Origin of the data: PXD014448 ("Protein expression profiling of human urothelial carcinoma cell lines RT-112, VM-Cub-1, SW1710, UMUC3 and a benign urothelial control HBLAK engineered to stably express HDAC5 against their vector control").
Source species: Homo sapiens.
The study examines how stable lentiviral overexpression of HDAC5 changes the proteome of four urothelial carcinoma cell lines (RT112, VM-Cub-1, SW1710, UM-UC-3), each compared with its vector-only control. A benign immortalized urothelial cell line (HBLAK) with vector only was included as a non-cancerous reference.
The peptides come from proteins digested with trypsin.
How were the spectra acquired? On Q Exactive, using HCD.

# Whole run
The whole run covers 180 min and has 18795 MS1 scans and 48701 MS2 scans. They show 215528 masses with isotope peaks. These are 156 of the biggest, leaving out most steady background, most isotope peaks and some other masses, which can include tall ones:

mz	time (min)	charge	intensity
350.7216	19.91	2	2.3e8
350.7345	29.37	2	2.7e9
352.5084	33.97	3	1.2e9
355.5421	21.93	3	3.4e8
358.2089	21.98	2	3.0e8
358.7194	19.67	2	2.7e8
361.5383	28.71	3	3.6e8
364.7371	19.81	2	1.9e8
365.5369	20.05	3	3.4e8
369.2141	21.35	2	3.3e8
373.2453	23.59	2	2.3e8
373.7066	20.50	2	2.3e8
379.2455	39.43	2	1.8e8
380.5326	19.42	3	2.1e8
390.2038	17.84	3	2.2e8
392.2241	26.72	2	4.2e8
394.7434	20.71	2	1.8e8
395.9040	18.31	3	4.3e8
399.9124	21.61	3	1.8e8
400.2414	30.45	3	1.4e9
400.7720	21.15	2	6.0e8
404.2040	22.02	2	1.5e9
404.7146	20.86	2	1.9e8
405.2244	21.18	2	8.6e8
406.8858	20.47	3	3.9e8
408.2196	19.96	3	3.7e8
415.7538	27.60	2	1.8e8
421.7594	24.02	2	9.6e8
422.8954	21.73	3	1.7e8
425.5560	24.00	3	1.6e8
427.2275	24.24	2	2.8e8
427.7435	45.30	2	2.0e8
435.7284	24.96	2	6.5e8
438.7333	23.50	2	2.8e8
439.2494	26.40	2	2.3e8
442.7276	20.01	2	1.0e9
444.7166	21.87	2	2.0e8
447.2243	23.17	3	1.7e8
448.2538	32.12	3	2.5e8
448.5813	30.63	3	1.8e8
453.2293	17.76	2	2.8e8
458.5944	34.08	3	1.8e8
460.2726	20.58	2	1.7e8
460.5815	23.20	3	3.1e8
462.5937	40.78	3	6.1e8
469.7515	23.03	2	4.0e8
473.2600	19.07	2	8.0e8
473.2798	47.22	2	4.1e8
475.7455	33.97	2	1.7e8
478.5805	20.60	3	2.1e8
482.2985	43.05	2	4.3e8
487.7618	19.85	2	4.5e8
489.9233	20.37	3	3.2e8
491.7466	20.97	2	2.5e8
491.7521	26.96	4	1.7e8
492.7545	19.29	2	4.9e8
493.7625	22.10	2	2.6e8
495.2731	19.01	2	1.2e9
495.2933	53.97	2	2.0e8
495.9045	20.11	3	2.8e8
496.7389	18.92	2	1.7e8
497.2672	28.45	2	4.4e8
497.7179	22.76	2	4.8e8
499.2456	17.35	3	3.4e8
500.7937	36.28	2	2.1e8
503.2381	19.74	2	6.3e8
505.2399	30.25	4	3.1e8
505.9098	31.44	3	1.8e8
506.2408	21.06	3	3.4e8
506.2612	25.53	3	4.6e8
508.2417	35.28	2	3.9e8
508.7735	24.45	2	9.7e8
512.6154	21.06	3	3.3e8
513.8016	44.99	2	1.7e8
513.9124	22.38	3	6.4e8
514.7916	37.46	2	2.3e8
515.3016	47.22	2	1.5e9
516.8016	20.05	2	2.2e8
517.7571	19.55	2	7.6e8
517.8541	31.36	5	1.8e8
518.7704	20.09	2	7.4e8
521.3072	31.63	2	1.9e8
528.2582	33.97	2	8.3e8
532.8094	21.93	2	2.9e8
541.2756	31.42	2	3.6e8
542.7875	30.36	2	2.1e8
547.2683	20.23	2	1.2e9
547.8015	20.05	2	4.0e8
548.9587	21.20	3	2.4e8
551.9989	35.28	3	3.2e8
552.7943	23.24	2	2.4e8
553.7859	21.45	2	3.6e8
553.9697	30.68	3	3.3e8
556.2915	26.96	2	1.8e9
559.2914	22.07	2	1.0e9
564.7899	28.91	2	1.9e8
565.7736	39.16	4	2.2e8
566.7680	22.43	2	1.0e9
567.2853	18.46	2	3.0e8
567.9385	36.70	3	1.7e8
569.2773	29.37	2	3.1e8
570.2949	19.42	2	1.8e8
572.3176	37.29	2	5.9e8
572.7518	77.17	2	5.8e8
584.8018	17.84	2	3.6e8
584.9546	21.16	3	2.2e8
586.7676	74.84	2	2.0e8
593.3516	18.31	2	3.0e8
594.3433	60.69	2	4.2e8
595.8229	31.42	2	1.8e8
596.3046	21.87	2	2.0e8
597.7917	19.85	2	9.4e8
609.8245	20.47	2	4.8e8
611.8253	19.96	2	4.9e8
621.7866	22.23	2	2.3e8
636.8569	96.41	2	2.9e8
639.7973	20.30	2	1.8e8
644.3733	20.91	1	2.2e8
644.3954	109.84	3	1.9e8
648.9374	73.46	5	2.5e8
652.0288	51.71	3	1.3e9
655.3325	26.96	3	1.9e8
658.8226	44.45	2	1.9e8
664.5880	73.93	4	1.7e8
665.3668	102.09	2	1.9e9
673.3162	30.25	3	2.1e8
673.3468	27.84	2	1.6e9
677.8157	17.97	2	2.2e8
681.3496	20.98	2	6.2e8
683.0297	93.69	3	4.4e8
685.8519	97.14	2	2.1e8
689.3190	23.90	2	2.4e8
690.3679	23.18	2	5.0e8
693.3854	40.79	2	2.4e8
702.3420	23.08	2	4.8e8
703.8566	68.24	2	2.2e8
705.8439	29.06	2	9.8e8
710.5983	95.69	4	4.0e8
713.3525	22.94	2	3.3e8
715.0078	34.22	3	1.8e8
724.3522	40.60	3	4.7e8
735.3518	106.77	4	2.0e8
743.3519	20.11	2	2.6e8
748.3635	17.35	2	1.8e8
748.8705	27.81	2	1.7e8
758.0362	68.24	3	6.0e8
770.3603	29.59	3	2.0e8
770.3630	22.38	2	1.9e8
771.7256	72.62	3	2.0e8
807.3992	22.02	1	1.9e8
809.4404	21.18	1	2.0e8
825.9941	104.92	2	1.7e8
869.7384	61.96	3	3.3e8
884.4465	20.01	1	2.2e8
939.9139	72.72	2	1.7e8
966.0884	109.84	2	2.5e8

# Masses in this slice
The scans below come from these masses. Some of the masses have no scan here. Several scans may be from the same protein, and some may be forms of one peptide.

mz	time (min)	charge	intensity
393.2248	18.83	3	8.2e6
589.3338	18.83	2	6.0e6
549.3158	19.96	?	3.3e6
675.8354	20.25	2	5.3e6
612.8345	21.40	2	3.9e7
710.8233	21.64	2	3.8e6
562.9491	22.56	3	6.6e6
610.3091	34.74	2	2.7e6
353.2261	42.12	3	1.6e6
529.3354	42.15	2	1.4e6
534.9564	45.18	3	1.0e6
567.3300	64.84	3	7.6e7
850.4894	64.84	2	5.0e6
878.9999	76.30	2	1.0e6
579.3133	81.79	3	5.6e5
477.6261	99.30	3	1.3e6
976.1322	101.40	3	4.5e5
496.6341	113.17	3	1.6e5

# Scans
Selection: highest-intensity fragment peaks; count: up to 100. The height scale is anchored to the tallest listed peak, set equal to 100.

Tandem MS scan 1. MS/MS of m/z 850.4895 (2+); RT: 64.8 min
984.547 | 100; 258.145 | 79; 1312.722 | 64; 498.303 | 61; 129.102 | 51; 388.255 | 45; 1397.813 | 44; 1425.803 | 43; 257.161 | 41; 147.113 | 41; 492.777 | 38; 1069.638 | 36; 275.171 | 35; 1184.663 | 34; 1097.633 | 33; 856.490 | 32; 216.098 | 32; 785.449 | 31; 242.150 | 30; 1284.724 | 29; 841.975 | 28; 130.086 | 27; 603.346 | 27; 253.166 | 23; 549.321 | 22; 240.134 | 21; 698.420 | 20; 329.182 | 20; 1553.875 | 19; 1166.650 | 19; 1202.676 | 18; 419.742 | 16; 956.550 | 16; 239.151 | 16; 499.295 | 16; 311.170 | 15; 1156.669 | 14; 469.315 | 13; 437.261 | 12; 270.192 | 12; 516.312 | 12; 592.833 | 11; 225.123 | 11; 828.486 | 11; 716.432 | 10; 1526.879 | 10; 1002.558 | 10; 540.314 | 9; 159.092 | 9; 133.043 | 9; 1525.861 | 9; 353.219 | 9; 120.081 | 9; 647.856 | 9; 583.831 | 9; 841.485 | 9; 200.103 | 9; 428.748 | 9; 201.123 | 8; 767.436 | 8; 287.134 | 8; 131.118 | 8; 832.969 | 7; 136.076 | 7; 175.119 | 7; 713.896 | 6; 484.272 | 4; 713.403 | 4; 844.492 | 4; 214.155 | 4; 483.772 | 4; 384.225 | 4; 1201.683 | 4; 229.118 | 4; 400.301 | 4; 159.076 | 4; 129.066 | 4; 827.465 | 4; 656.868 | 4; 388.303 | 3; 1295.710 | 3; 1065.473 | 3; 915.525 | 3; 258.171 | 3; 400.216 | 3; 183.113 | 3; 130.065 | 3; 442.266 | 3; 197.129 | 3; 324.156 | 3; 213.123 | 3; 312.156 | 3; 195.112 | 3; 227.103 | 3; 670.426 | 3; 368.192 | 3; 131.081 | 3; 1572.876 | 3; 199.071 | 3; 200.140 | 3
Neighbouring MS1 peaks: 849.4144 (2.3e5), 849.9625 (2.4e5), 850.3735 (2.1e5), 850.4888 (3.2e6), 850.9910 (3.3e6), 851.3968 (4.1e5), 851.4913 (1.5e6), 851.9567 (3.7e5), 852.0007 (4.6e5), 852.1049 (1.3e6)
Leading candidate: IRIDSLSAQLSQLQK (prob. 99%)
Protein: Prelamin-A/C (LMNA, P02545)
Ions assigned: b9 984.547 | y2-NH3 258.145 | b12 1312.722 | b4 498.303 | y1-H2O 129.102 | y3 388.255 | a13 1397.813 | b13 1425.803 | y2-H2O 257.161 | y1 147.113 | b9^2+ 492.777 | a10 1069.638 | y2 275.171 | b11 1184.663 | b10 1097.633 | b8 856.490 | internal SQ 216.098 | b7 785.449 | internal QL 242.150 | a12 1284.724 | precursor-NH3^2+ 841.975 | y1-NH3 130.086 | y5 603.346 | b2-NH3 253.166 | b10^2+ 549.321 | b6 698.420 | internal QLS 329.182 | b14 1553.875 | b11-H2O 1166.650 | y11 1202.676 | b8-H2O^2+ 419.742 | a9 956.550 | internal QLS-H2O 311.170 | a11 1156.669 | b2 270.192 | y4 516.312 | b11^2+ 592.833 | y6 716.432 | y9 1002.558 | b10-H2O^2+ 540.314 | a14 1525.861 | b12-H2O^2+ 647.856 | b11-H2O^2+ 583.831 | precursor-H2O^2+ 841.485 | internal AQ 200.103 | b8^2+ 428.748 | internal SL 201.123 | b7-H2O 767.436 | internal SAQ 287.134 | b9-H2O^2+ 13C 484.272 | b13^2+ 713.403 | y7 844.492 | internal QL-CO 214.155 | b9-H2O^2+ 483.772 | b7-H2O^2+ 384.225 | internal ID 229.118 | internal SA 159.076 | y7-NH3 827.465 | b12^2+ 656.868 | y8 915.525 | internal LSAQ 400.216 | internal SL-H2O 183.113 | internal LSQL 442.266 | a6 670.426 | internal SA-CO 131.081

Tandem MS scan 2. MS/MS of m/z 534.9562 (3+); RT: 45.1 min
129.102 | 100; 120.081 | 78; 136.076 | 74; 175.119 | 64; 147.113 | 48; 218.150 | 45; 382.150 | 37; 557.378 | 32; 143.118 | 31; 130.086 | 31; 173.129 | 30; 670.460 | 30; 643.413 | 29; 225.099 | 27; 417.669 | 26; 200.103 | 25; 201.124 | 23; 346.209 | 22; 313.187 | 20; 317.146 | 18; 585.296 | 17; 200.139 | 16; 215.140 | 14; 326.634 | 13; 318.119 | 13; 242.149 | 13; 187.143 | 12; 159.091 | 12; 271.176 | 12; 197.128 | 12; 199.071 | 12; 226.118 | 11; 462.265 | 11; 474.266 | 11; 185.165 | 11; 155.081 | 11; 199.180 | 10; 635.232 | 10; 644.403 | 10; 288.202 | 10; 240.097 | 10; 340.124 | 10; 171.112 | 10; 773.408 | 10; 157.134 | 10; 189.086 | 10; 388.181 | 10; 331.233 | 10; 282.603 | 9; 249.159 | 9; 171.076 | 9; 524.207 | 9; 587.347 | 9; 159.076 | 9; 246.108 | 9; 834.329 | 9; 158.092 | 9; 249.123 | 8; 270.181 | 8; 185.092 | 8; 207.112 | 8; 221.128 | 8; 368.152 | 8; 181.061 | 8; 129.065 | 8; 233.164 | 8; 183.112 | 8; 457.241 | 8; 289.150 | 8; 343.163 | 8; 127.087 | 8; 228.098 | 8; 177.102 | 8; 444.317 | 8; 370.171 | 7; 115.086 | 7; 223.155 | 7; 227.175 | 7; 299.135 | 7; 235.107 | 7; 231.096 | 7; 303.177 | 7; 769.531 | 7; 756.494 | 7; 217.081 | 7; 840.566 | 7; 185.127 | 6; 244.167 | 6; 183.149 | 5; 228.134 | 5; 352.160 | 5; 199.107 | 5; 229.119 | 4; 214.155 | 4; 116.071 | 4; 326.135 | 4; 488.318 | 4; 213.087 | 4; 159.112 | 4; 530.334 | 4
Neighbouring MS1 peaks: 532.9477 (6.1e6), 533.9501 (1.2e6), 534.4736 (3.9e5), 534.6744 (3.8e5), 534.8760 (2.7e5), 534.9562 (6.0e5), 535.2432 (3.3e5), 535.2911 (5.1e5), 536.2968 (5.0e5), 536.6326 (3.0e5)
Leading candidate: HC(+57.02)HEAQAVLGVLLR (prob. 99%)
Protein: Transducin beta-like protein 3 (TBL3, Q12788)
Ions assigned: y1 175.119 | b6^2+ 382.150 | y5 557.378 | y6 670.460 | b7^2+ 417.669 | b5^2+ 318.119 | y2-NH3 271.176 | b5 635.232 | y2 288.202 | b4^2+ 282.603 | b7 834.329 | y1-NH3 158.092 | y7 769.531 | y8 840.566

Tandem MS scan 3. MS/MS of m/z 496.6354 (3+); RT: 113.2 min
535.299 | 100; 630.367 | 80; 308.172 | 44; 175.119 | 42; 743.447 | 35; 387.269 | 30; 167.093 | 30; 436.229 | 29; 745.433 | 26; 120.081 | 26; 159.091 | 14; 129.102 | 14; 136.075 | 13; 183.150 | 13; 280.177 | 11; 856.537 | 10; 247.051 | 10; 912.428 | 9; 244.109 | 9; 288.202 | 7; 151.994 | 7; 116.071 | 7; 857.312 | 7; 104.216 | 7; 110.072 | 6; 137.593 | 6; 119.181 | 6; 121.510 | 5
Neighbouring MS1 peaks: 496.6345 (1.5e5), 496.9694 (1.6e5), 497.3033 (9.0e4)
Leading candidate: (+57.02)-HLAGVPLIGWVLR (prob. 45%) or H(+57.02)LAGVPLIGWVLR (prob. 25%) or other (prob. 30%)
Too few site-determining ions to place the modification firmly.
Protein: N-acylneuraminate cytidylyltransferase (CMAS, Q8NFW8), if the peptide is right
Ions assigned (first sequence): b5 535.299 | y5 630.367 | b2 308.172 | y1 175.119 | y6 743.447 | y3 387.269 | a1 167.093 | b4 436.229 | b7 745.433 | imm(W) 159.091 | a2 280.177 | y7 856.537 | internal GW 244.109 | y2 288.202 | imm(H) 110.072

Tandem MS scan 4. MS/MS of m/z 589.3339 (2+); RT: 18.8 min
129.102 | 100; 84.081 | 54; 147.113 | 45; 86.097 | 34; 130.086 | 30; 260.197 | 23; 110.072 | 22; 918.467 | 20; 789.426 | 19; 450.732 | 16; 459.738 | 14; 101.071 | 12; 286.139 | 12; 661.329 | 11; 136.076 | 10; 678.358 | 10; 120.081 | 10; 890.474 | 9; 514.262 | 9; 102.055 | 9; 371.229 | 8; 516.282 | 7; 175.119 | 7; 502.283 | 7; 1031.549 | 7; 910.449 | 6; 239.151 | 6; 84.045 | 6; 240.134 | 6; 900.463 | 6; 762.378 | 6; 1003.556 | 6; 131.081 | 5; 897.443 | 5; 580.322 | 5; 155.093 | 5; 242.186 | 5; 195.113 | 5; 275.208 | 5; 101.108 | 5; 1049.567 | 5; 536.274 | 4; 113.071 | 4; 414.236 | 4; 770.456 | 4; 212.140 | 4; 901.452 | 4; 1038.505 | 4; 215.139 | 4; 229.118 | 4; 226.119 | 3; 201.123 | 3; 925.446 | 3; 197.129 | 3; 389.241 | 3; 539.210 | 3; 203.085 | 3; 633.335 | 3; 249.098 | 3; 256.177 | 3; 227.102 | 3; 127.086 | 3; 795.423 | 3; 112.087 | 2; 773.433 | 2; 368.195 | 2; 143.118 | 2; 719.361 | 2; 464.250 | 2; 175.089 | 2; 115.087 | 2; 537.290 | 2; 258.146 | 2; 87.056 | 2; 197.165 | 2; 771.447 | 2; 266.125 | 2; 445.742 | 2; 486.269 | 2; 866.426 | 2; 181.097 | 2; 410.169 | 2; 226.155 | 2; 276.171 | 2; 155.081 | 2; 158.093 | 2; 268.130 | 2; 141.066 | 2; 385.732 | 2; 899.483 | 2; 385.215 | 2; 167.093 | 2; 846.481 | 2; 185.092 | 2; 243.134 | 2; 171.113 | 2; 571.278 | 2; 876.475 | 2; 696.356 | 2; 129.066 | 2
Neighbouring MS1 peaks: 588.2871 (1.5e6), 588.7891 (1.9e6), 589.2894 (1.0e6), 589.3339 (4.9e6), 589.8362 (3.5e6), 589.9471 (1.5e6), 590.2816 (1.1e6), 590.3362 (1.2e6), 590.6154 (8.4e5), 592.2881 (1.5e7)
Leading candidate: VREEFKELK (prob. 99%)
Protein: Prelamin-A/C (LMNA, P02545)
Ions assigned: y1-H2O 129.102 | imm(K-NH3) 84.081 | y1 147.113 | imm(L/I) 86.097 | y1-NH3 130.086 | y2 260.197 | b7 918.467 | b6 789.426 | b7-H2O^2+ 450.732 | b7^2+ 459.738 | b5 661.329 | imm(F) 120.081 | a7 890.474 | b4 514.262 | imm(E) 102.055 | y3-H2O 371.229 | b8^2+ 516.282 | b8 1031.549 | b2-NH3 239.151 | imm(E-H2O) 84.045 | b7-H2O 900.463 | a8 1003.556 | precursor-H2O^2+ 580.322 | y2-H2O 242.186 | imm(K) 101.108 | y3 389.241 | a5 633.335 | b2 256.177 | imm(R-NH3) 112.087 | b3-NH3 368.195 | a4 486.269 | b3 385.215

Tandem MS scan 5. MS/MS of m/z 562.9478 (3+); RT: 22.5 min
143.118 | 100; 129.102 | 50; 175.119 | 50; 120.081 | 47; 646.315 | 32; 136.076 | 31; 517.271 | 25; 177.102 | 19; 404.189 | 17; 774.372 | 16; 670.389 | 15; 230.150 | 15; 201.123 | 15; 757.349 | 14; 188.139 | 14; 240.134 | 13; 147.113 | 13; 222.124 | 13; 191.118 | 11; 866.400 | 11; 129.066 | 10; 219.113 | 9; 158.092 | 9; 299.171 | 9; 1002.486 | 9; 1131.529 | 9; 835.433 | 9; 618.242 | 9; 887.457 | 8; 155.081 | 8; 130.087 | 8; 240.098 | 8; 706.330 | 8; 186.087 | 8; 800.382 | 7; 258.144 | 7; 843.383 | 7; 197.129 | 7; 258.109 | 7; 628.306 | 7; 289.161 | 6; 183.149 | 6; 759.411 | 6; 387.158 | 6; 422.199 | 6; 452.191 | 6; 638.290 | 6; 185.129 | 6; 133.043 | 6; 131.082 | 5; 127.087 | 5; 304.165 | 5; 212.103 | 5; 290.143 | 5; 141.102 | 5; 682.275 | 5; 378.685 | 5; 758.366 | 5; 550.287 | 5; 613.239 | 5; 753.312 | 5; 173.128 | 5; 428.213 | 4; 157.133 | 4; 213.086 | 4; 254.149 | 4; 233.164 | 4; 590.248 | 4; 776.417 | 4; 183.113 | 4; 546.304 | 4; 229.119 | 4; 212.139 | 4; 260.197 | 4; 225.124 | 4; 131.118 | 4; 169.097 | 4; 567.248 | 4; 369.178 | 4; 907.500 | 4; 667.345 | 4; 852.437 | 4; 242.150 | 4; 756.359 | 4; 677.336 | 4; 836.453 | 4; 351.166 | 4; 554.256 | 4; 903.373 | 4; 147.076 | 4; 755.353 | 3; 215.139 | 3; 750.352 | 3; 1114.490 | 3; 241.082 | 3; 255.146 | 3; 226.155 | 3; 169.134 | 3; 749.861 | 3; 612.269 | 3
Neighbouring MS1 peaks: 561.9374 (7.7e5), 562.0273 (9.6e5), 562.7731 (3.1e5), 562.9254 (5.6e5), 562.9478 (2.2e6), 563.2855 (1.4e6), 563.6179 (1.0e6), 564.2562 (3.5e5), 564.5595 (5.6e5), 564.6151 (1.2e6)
Leading candidate: (+57.02)-LQEKEDLQELNDR (prob. 75%) or other (prob. 25%)
Protein: Prelamin-A/C (LMNA, P02545), if the peptide is right
Ions assigned: a1 143.118 | y1 175.119 | y5 646.315 | y4 517.271 | y3 404.189 | y6 774.372 | y6-NH3 757.349 | y1-NH3 158.092 | b2 299.171 | y8 1002.486 | y9 1131.529 | y7 887.457 | b6 800.382 | y5-H2O 628.306 | y3-NH3 387.158 | y2 290.143 | y6-H2O^2+ 378.685 | b3 428.213 | b5-H2O 667.345 | y6-H2O 756.359 | y12-NH3^2+ 750.352 | y9-NH3 1114.490 | y12-H2O^2+ 749.861

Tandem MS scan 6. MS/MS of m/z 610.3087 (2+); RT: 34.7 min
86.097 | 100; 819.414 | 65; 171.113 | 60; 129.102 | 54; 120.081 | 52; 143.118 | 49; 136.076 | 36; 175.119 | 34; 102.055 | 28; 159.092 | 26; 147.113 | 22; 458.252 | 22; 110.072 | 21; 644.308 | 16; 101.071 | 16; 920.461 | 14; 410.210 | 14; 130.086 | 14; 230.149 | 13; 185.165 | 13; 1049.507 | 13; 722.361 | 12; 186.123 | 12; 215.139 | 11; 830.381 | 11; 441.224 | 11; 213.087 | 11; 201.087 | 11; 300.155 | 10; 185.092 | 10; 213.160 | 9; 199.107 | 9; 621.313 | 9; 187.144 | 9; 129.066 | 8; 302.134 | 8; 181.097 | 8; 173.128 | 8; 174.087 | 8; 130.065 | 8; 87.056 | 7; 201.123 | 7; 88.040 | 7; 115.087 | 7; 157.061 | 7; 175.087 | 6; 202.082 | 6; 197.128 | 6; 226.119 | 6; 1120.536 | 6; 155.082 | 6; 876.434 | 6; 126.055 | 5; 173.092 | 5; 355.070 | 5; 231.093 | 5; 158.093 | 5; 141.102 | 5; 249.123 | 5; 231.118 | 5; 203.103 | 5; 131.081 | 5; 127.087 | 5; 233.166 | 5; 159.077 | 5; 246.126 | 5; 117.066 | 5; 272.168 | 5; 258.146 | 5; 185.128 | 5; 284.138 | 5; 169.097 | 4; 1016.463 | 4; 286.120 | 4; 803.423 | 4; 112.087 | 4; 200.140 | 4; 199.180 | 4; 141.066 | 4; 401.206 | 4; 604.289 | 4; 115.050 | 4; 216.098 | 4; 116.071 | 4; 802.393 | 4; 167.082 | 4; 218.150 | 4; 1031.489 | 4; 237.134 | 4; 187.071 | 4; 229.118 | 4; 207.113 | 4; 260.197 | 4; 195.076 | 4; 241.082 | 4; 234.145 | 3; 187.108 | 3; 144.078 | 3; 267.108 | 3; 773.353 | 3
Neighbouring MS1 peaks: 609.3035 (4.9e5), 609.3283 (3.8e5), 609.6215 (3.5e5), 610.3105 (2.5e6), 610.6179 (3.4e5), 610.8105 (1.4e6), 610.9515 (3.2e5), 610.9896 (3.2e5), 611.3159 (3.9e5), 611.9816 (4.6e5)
Leading candidate: VAETPTYPWR (prob. 99%)
Protein: Tumor necrosis factor receptor superfamily member 6B (TNFRSF6B, O95407)
Ions assigned: y6 819.414 | b2 171.113 | a2 143.118 | imm(Y) 136.076 | y1 175.119 | imm(E) 102.055 | imm(W) 159.092 | y3 458.252 | y7 920.461 | y6^2+ 410.210 | y8 1049.507 | y5 722.361 | y3-NH3 441.224 | b3 300.155 | y4 621.313 | internal AET 302.134 | y9 1120.536 | y1-NH3 158.093 | imm(R-NH3) 112.087 | b4 401.206 | y4-NH3 604.289 | y6-NH3 802.393 | y8-H2O 1031.489

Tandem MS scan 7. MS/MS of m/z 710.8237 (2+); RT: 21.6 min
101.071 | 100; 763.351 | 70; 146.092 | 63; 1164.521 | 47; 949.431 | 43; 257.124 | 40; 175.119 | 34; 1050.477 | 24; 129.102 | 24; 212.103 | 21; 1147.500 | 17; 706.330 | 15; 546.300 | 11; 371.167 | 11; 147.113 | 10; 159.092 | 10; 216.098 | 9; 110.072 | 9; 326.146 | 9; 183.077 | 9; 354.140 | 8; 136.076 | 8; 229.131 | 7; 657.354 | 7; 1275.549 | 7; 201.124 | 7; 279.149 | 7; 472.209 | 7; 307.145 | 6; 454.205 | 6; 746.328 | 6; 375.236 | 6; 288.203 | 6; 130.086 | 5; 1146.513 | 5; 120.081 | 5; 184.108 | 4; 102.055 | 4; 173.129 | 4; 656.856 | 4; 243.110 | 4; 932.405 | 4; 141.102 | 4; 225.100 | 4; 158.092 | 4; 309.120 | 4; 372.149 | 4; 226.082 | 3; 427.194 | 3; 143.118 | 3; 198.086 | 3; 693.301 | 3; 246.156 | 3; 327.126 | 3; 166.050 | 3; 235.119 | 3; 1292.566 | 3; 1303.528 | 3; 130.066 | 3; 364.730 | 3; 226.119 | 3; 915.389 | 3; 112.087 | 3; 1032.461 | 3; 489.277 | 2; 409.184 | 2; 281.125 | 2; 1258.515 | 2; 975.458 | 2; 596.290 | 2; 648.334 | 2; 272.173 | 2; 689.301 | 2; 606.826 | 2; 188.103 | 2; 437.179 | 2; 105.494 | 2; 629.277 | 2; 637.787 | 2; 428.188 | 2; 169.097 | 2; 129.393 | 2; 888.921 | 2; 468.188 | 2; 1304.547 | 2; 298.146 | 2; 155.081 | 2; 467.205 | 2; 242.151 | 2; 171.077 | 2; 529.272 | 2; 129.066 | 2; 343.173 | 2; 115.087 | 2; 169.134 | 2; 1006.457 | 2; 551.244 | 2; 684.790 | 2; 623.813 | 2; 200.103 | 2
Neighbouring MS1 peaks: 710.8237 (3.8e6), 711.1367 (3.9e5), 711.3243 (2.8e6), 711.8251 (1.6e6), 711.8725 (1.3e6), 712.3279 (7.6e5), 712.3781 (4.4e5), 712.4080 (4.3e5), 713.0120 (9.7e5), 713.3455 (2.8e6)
Leading candidate: (+57.02)-AQNTWGC(+57.02)GNSLR (prob. 85%) or other (prob. 15%)
Protein: Prelamin-A/C (LMNA, P02545)
Ions assigned: a1 101.071 | y7 763.351 | y10 1164.521 | y8 949.431 | b2 257.124 | y1 175.119 | y9 1050.477 | y10-NH3 1147.500 | y6 706.330 | y5 546.300 | b3 371.167 | imm(W) 159.092 | internal NT 216.098 | b3-NH3 354.140 | a2 229.131 | y11-NH3 1275.549 | internal SL 201.124 | b4-H2O 454.205 | y7-NH3 746.328 | y3 375.236 | y2 288.203 | y10-H2O 1146.513 | internal SL-CO 173.129 | internal QN 243.110 | y8-NH3 932.405 | y1-NH3 158.092 | internal NT-H2O 198.086 | imm(R-NH3) 112.087 | y9-H2O 1032.461 | y4 489.277 | y6-NH3 689.301 | internal NT-CO 188.103 | y11-H2O^2+ 637.787 | y5-NH3 529.272 | b1 129.066 | a3 343.173

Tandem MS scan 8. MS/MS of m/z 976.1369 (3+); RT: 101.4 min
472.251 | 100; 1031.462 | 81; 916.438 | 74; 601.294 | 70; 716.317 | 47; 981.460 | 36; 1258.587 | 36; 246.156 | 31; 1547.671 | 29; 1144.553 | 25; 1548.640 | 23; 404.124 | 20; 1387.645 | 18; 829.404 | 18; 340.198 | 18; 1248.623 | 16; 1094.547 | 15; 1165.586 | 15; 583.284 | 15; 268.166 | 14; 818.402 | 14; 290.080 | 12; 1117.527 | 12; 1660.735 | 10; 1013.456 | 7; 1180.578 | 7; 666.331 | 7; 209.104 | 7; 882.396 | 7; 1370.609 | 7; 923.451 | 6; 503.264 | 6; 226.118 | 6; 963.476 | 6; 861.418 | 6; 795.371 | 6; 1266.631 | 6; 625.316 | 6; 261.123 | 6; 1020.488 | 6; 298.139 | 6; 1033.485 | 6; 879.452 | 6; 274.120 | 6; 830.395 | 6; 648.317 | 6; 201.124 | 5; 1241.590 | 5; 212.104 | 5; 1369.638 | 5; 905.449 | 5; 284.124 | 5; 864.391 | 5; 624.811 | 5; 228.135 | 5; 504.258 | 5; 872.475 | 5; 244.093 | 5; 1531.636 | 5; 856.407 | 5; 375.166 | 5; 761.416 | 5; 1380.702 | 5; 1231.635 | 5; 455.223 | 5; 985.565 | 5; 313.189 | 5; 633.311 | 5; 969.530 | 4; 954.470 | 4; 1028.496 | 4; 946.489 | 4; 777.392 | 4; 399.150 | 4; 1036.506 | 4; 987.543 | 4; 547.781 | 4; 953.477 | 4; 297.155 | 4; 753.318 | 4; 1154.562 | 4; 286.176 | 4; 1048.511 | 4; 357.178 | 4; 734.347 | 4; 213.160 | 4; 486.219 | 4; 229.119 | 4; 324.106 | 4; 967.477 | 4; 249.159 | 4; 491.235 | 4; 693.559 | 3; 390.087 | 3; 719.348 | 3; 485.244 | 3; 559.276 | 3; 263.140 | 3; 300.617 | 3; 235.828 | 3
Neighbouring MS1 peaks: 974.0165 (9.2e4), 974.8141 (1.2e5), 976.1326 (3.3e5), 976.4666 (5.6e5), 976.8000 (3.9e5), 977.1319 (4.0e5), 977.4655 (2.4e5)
Leading candidate: YPNKYESVIATLC(+57.02)ENLDSLDEPEAR (prob. 99%)
Protein: AP-1 complex subunit beta-1 (AP1B1, Q10567)
Ions assigned: y4 472.251 | y9 1031.462 | y8 916.438 | y5 601.294 | y6 716.317 | b8 981.460 | y11 1258.587 | y2 246.156 | y13 1547.671 | y10 1144.553 | internal C(+57.02)EN 404.124 | y12 1387.645 | y7 829.404 | internal PNK 340.198 | b11-H2O 1248.623 | b9 1094.547 | b10 1165.586 | y5-H2O 583.284 | internal IAT-H2O 268.166 | internal C(+57.02)E 290.080 | y14 1660.735 | y9-H2O 1013.456 | b5 666.331 | b7 882.396 | y12-NH3 1370.609 | b4 503.264 | b8-H2O 963.476 | b6 795.371 | b11 1266.631 | b11-NH3^2+ 625.316 | b2 261.123 | internal PEA 298.139 | internal LC(+57.02) 274.120 | b5-H2O 648.317 | internal SL 201.124 | internal PN 212.104 | y12-H2O 1369.638 | b7-H2O 864.391 | b11-H2O^2+ 624.811 | internal NL 228.135 | internal EN 244.093 | b3 375.166 | y4-NH3 455.223 | b9^2+ 547.781 | a8 953.477 | b20-H2O^2+ 1154.562 | internal IAT 286.176 | internal ENL 357.178 | internal VI 213.160 | internal LD 229.119 | b8^2+ 491.235 | b4-H2O 485.244

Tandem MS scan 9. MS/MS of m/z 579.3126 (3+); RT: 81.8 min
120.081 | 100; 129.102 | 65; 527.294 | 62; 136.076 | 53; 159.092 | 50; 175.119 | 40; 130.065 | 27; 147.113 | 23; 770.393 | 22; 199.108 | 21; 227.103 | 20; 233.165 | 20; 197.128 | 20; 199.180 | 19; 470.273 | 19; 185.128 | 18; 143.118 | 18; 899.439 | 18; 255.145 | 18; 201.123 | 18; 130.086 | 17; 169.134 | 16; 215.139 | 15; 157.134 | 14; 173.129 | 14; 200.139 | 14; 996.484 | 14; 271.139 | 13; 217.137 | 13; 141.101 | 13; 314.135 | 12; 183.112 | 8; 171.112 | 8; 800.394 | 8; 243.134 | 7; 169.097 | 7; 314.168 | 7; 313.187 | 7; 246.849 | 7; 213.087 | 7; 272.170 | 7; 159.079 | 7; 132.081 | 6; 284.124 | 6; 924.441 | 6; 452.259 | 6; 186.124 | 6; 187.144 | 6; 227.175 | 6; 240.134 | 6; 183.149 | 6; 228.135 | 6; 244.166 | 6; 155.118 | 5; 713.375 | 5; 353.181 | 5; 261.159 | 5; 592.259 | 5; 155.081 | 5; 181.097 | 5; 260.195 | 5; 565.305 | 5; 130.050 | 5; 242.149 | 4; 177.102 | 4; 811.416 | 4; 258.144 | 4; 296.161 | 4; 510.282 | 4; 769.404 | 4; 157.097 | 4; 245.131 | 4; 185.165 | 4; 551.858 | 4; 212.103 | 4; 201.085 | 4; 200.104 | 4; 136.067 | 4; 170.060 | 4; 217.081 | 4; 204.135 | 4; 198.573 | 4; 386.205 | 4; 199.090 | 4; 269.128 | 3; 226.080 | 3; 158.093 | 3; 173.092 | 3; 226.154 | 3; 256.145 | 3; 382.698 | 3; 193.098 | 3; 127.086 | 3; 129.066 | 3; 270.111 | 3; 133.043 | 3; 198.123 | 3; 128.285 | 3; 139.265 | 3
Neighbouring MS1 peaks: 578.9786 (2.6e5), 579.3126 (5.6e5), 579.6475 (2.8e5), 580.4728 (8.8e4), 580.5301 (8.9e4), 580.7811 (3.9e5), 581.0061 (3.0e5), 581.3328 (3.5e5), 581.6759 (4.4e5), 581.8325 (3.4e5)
Leading candidate: LLQALEAPEGWGPTPR as its M+1 isotope (prob. 99%)
Protein: Tumor necrosis factor receptor superfamily member 6B (TNFRSF6B, O95407)
Ions assigned: y5 527.294 | imm(W) 159.092 | y1 175.119 | y7 770.393 | a2 199.180 | y4 470.273 | y8 899.439 | y2-NH3 255.145 | y9 996.484 | internal ALE 314.168 | internal LQA 313.187 | y2 272.170 | internal PEG 284.124 | y4-H2O 452.259 | b2 227.175 | y6 713.375 | internal GPTP 353.181 | y15^2+ 811.416 | internal PTP 296.161 | y1-NH3 158.093

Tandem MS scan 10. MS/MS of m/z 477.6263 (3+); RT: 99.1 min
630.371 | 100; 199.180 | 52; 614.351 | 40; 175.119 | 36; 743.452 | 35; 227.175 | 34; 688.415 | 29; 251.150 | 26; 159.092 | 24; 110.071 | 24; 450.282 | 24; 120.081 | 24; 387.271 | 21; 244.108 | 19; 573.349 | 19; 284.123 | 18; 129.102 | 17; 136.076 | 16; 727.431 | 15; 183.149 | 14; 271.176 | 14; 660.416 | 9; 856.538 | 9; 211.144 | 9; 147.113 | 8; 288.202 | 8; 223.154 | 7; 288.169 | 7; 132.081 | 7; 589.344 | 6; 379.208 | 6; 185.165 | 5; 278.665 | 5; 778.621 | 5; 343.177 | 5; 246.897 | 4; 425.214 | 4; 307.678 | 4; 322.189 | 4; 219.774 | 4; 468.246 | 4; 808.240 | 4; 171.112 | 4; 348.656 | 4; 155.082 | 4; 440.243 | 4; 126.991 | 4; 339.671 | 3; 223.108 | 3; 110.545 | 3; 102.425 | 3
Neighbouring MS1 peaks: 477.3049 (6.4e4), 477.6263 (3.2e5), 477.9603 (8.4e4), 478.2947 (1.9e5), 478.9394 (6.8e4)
Leading candidate: HLAGVPLIGWVLR (prob. 99%)
Protein: N-acylneuraminate cytidylyltransferase (CMAS, Q8NFW8)
Ions assigned: y5 630.371 | internal LI-CO 199.180 | y1 175.119 | y6 743.452 | internal LI 227.175 | b7 688.415 | b2 251.150 | imm(W) 159.092 | imm(H) 110.071 | y3 387.271 | internal GW 244.108 | y4 573.349 | internal PL-CO 183.149 | y2-NH3 271.176 | a7 660.416 | y7 856.538 | internal PL 211.144 | y2 288.202 | a2 223.154 | b6^2+ 288.169 | b4 379.208 | y4-NH3^2+ 278.665 | internal GWV 343.177 | b3 322.189 | internal IG 171.112

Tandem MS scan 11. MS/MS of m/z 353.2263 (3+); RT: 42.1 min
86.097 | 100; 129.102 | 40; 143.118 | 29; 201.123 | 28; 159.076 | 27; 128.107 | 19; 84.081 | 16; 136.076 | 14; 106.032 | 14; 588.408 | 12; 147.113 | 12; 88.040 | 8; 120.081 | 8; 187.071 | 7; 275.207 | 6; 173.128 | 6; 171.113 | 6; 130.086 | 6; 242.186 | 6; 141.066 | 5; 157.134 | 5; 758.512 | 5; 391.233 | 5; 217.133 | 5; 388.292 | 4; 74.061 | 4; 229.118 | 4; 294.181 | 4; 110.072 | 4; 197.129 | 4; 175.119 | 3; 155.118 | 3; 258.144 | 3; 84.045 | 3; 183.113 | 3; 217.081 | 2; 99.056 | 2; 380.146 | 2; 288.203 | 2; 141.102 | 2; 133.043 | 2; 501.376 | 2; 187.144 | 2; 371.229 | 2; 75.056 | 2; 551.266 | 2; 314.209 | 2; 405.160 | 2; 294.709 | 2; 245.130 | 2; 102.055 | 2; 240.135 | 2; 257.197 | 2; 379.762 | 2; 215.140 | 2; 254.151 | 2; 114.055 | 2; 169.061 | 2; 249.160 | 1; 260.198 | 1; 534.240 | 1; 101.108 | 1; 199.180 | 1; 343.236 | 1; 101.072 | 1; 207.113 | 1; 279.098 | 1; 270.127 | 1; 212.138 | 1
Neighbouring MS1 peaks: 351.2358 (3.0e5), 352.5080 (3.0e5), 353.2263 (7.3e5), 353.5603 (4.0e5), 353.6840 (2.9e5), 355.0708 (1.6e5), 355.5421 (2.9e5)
Leading candidate: DAIGISLLKK (prob. 99%)
Protein: N-acylneuraminate cytidylyltransferase (CMAS, Q8NFW8)
Ions assigned: imm(L/I) 86.097 | y1-H2O 129.102 | internal IG-CO 143.118 | internal IS 201.123 | a2 159.076 | imm(K-NH3) 84.081 | y5 588.408 | y1 147.113 | a1 88.040 | b2 187.071 | y2 275.207 | internal IS-CO 173.128 | internal IG 171.113 | y1-NH3 130.086 | internal LK 242.186 | y7 758.512 | y3 388.292 | y1^2+ 74.061 | internal GIS 258.144 | internal IS-H2O 183.113 | y4 501.376 | internal IGIS 371.229 | internal ISL 314.209 | y5^2+ 294.709 | internal GIS-H2O 240.135 | y2-H2O 257.197 | y7^2+ 379.762 | b2-H2O 169.061 | imm(K) 101.108

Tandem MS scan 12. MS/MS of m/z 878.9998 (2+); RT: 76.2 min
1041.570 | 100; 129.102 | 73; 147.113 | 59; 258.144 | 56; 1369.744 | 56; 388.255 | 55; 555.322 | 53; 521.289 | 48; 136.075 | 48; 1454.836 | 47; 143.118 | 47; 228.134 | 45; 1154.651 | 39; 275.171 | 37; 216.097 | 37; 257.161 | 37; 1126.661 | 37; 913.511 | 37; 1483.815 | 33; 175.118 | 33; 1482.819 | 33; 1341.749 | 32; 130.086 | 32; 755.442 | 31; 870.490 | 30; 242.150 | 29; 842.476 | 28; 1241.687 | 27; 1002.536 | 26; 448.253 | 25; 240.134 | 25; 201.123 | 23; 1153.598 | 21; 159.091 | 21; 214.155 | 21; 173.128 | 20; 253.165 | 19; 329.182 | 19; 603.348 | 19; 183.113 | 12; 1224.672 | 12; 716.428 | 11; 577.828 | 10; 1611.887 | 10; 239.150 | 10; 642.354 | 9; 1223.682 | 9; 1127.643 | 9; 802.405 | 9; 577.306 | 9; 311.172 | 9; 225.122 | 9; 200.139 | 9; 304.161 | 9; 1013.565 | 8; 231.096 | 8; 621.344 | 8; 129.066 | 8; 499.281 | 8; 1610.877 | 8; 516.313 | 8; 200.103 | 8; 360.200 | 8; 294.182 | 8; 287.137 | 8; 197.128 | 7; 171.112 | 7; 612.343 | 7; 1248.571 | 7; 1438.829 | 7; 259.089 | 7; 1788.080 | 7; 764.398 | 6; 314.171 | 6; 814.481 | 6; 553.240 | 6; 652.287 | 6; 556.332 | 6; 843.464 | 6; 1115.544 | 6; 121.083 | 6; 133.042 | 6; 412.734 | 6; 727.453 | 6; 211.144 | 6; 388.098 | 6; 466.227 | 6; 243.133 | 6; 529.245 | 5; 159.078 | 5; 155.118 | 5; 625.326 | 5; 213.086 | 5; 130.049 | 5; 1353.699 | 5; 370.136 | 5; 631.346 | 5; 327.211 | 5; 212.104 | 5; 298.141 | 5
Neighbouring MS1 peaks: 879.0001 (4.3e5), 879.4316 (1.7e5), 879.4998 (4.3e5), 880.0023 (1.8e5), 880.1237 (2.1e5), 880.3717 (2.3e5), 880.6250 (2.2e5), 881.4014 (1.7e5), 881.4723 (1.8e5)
Leading candidate: (+57.02)-IRIDSLSAQLSQLQK (prob. 45%) or IRID(+57.02)SLSAQLSQLQK (prob. 10%) or other (prob. 45%)
Too few site-determining ions to place the modification firmly.
Protein: Prelamin-A/C (LMNA, P02545), if the peptide is right
Ions assigned (first sequence): b9 1041.570 | y1-H2O 129.102 | y1 147.113 | y2-NH3 258.144 | b12 1369.744 | y3 388.255 | b4 555.322 | b9^2+ 521.289 | a13 1454.836 | a1 143.118 | b10 1154.651 | y2 275.171 | internal SQ 216.097 | y2-H2O 257.161 | a10 1126.661 | b8 913.511 | b13 13C 1483.815 | b13 1482.819 | a12 1341.749 | y1-NH3 130.086 | b6 755.442 | precursor-NH3^2+ 870.490 | internal QL 242.150 | b7 842.476 | b11 1241.687 | b8-H2O^2+ 448.253 | internal SL 201.123 | internal QL-CO 214.155 | internal SL-CO 173.128 | internal QLS 329.182 | y5 603.348 | internal SL-H2O 183.113 | b11-NH3 1224.672 | y6 716.428 | b10^2+ 577.828 | b14 13C 1611.887 | b5 642.354 | b11-H2O 1223.682 | internal QLS-H2O 311.172 | b11^2+ 621.344 | y4-NH3 499.281 | b14 1610.877 | y4 516.313 | internal AQ 200.103 | internal SAQ 287.137 | b1 171.112 | b11-H2O^2+ 612.343 | a7 814.481 | b7-H2O^2+ 412.734 | internal SA 159.078 | b5-NH3 625.326 | b2 327.211

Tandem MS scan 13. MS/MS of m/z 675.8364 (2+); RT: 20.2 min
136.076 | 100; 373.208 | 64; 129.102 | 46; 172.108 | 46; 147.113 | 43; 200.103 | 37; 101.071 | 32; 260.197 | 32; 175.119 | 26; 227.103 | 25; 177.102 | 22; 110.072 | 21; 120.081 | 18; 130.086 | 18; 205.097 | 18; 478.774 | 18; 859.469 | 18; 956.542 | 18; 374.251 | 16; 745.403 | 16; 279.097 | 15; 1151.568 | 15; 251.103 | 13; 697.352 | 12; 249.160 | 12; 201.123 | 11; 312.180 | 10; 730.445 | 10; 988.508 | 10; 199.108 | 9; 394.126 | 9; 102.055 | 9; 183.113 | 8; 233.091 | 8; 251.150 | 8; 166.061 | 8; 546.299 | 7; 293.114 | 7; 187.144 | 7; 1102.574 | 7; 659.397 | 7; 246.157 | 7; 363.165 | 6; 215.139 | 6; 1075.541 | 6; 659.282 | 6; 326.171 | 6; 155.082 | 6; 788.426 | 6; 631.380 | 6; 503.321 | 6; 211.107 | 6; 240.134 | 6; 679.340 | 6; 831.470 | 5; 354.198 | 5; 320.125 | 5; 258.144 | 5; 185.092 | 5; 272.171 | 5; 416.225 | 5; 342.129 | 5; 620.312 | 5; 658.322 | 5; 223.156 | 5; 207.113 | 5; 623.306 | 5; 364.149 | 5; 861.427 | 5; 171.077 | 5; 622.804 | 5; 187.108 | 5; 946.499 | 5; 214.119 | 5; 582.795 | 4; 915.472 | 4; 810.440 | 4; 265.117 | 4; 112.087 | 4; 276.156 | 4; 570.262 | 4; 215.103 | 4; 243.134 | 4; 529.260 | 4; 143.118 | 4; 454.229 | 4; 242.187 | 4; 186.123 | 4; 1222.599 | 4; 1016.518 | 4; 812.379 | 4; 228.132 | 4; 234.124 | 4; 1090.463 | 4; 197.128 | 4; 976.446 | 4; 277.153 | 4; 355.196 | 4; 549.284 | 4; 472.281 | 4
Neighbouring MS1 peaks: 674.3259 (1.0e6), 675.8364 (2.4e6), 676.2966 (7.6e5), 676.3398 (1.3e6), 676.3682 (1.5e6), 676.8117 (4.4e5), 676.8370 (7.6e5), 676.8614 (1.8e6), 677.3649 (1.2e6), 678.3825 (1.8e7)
Leading candidate: (+57.02)-AAYEAELGDARK (prob. 80%) or other (prob. 20%)
Protein: Prelamin-A/C (LMNA, P02545), if the peptide is right
Ions assigned: imm(Y) 136.076 | y1-H2O 129.102 | a2 172.108 | y1 147.113 | b2 200.103 | a1 101.071 | y1-NH3 130.086 | y8 859.469 | y3 374.251 | y10 1151.568 | y9 988.508 | imm(E) 102.055 | y5 546.299 | b3 363.165 | y7 788.426 | internal AYE 364.149 | imm(R-NH3) 112.087 | y11 1222.599
Likely also present: YDDPEVQKDIK, charge 2, m/z 675.33; its peaks: y2 260.197 | b2 279.097 | b3 394.126 | y4 503.321 | y5 631.380 | y6 730.445 | y8 956.542 | b9 1090.463

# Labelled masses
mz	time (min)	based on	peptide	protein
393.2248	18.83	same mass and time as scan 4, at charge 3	VREEFKELK	LMNA
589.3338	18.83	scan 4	VREEFKELK	LMNA
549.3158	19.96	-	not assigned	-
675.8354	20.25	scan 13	(+57.02)-AAYEAELGDARK (uncertain)	LMNA, if the peptide is right
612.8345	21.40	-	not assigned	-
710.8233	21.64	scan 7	(+57.02)-AQNTWGC(+57.02)GNSLR	LMNA
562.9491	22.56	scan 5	(+57.02)-LQEKEDLQELNDR (uncertain)	LMNA, if the peptide is right
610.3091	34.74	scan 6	VAETPTYPWR	TNFRSF6B
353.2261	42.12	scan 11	DAIGISLLKK	CMAS
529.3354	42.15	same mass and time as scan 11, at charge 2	DAIGISLLKK	CMAS
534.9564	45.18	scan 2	HC(+57.02)HEAQAVLGVLLR	TBL3
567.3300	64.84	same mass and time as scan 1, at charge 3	IRIDSLSAQLSQLQK	LMNA
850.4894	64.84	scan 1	IRIDSLSAQLSQLQK	LMNA
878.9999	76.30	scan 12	(+57.02)-IRIDSLSAQLSQLQK (only a guess)	LMNA, if the peptide is right
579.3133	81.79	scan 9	LLQALEAPEGWGPTPR as its M+1 isotope	TNFRSF6B
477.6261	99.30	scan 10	HLAGVPLIGWVLR	CMAS
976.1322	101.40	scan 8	YPNKYESVIATLC(+57.02)ENLDSLDEPEAR	AP1B1
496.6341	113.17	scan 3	(+57.02)-HLAGVPLIGWVLR (only a guess)	CMAS, if the peptide is right

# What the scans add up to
- Scans 1, 4 and 7: 3 peptides of Prelamin-A/C (LMNA, P02545). These scans cover residues 109-117, 297-311 and 516-527 of its 664 residues. Scans 5, 12 and 13 may belong here too.
- Scans 6 and 9: 2 peptides of Tumor necrosis factor receptor superfamily member 6B (TNFRSF6B, O95407). These scans cover residues 30-39 and 232-247 of its 300 residues.
- Scans 10 and 11: 2 peptides of N-acylneuraminate cytidylyltransferase (CMAS, Q8NFW8). These scans cover residues 65-77 and 307-316 of its 434 residues. Scan 3 may belong here too.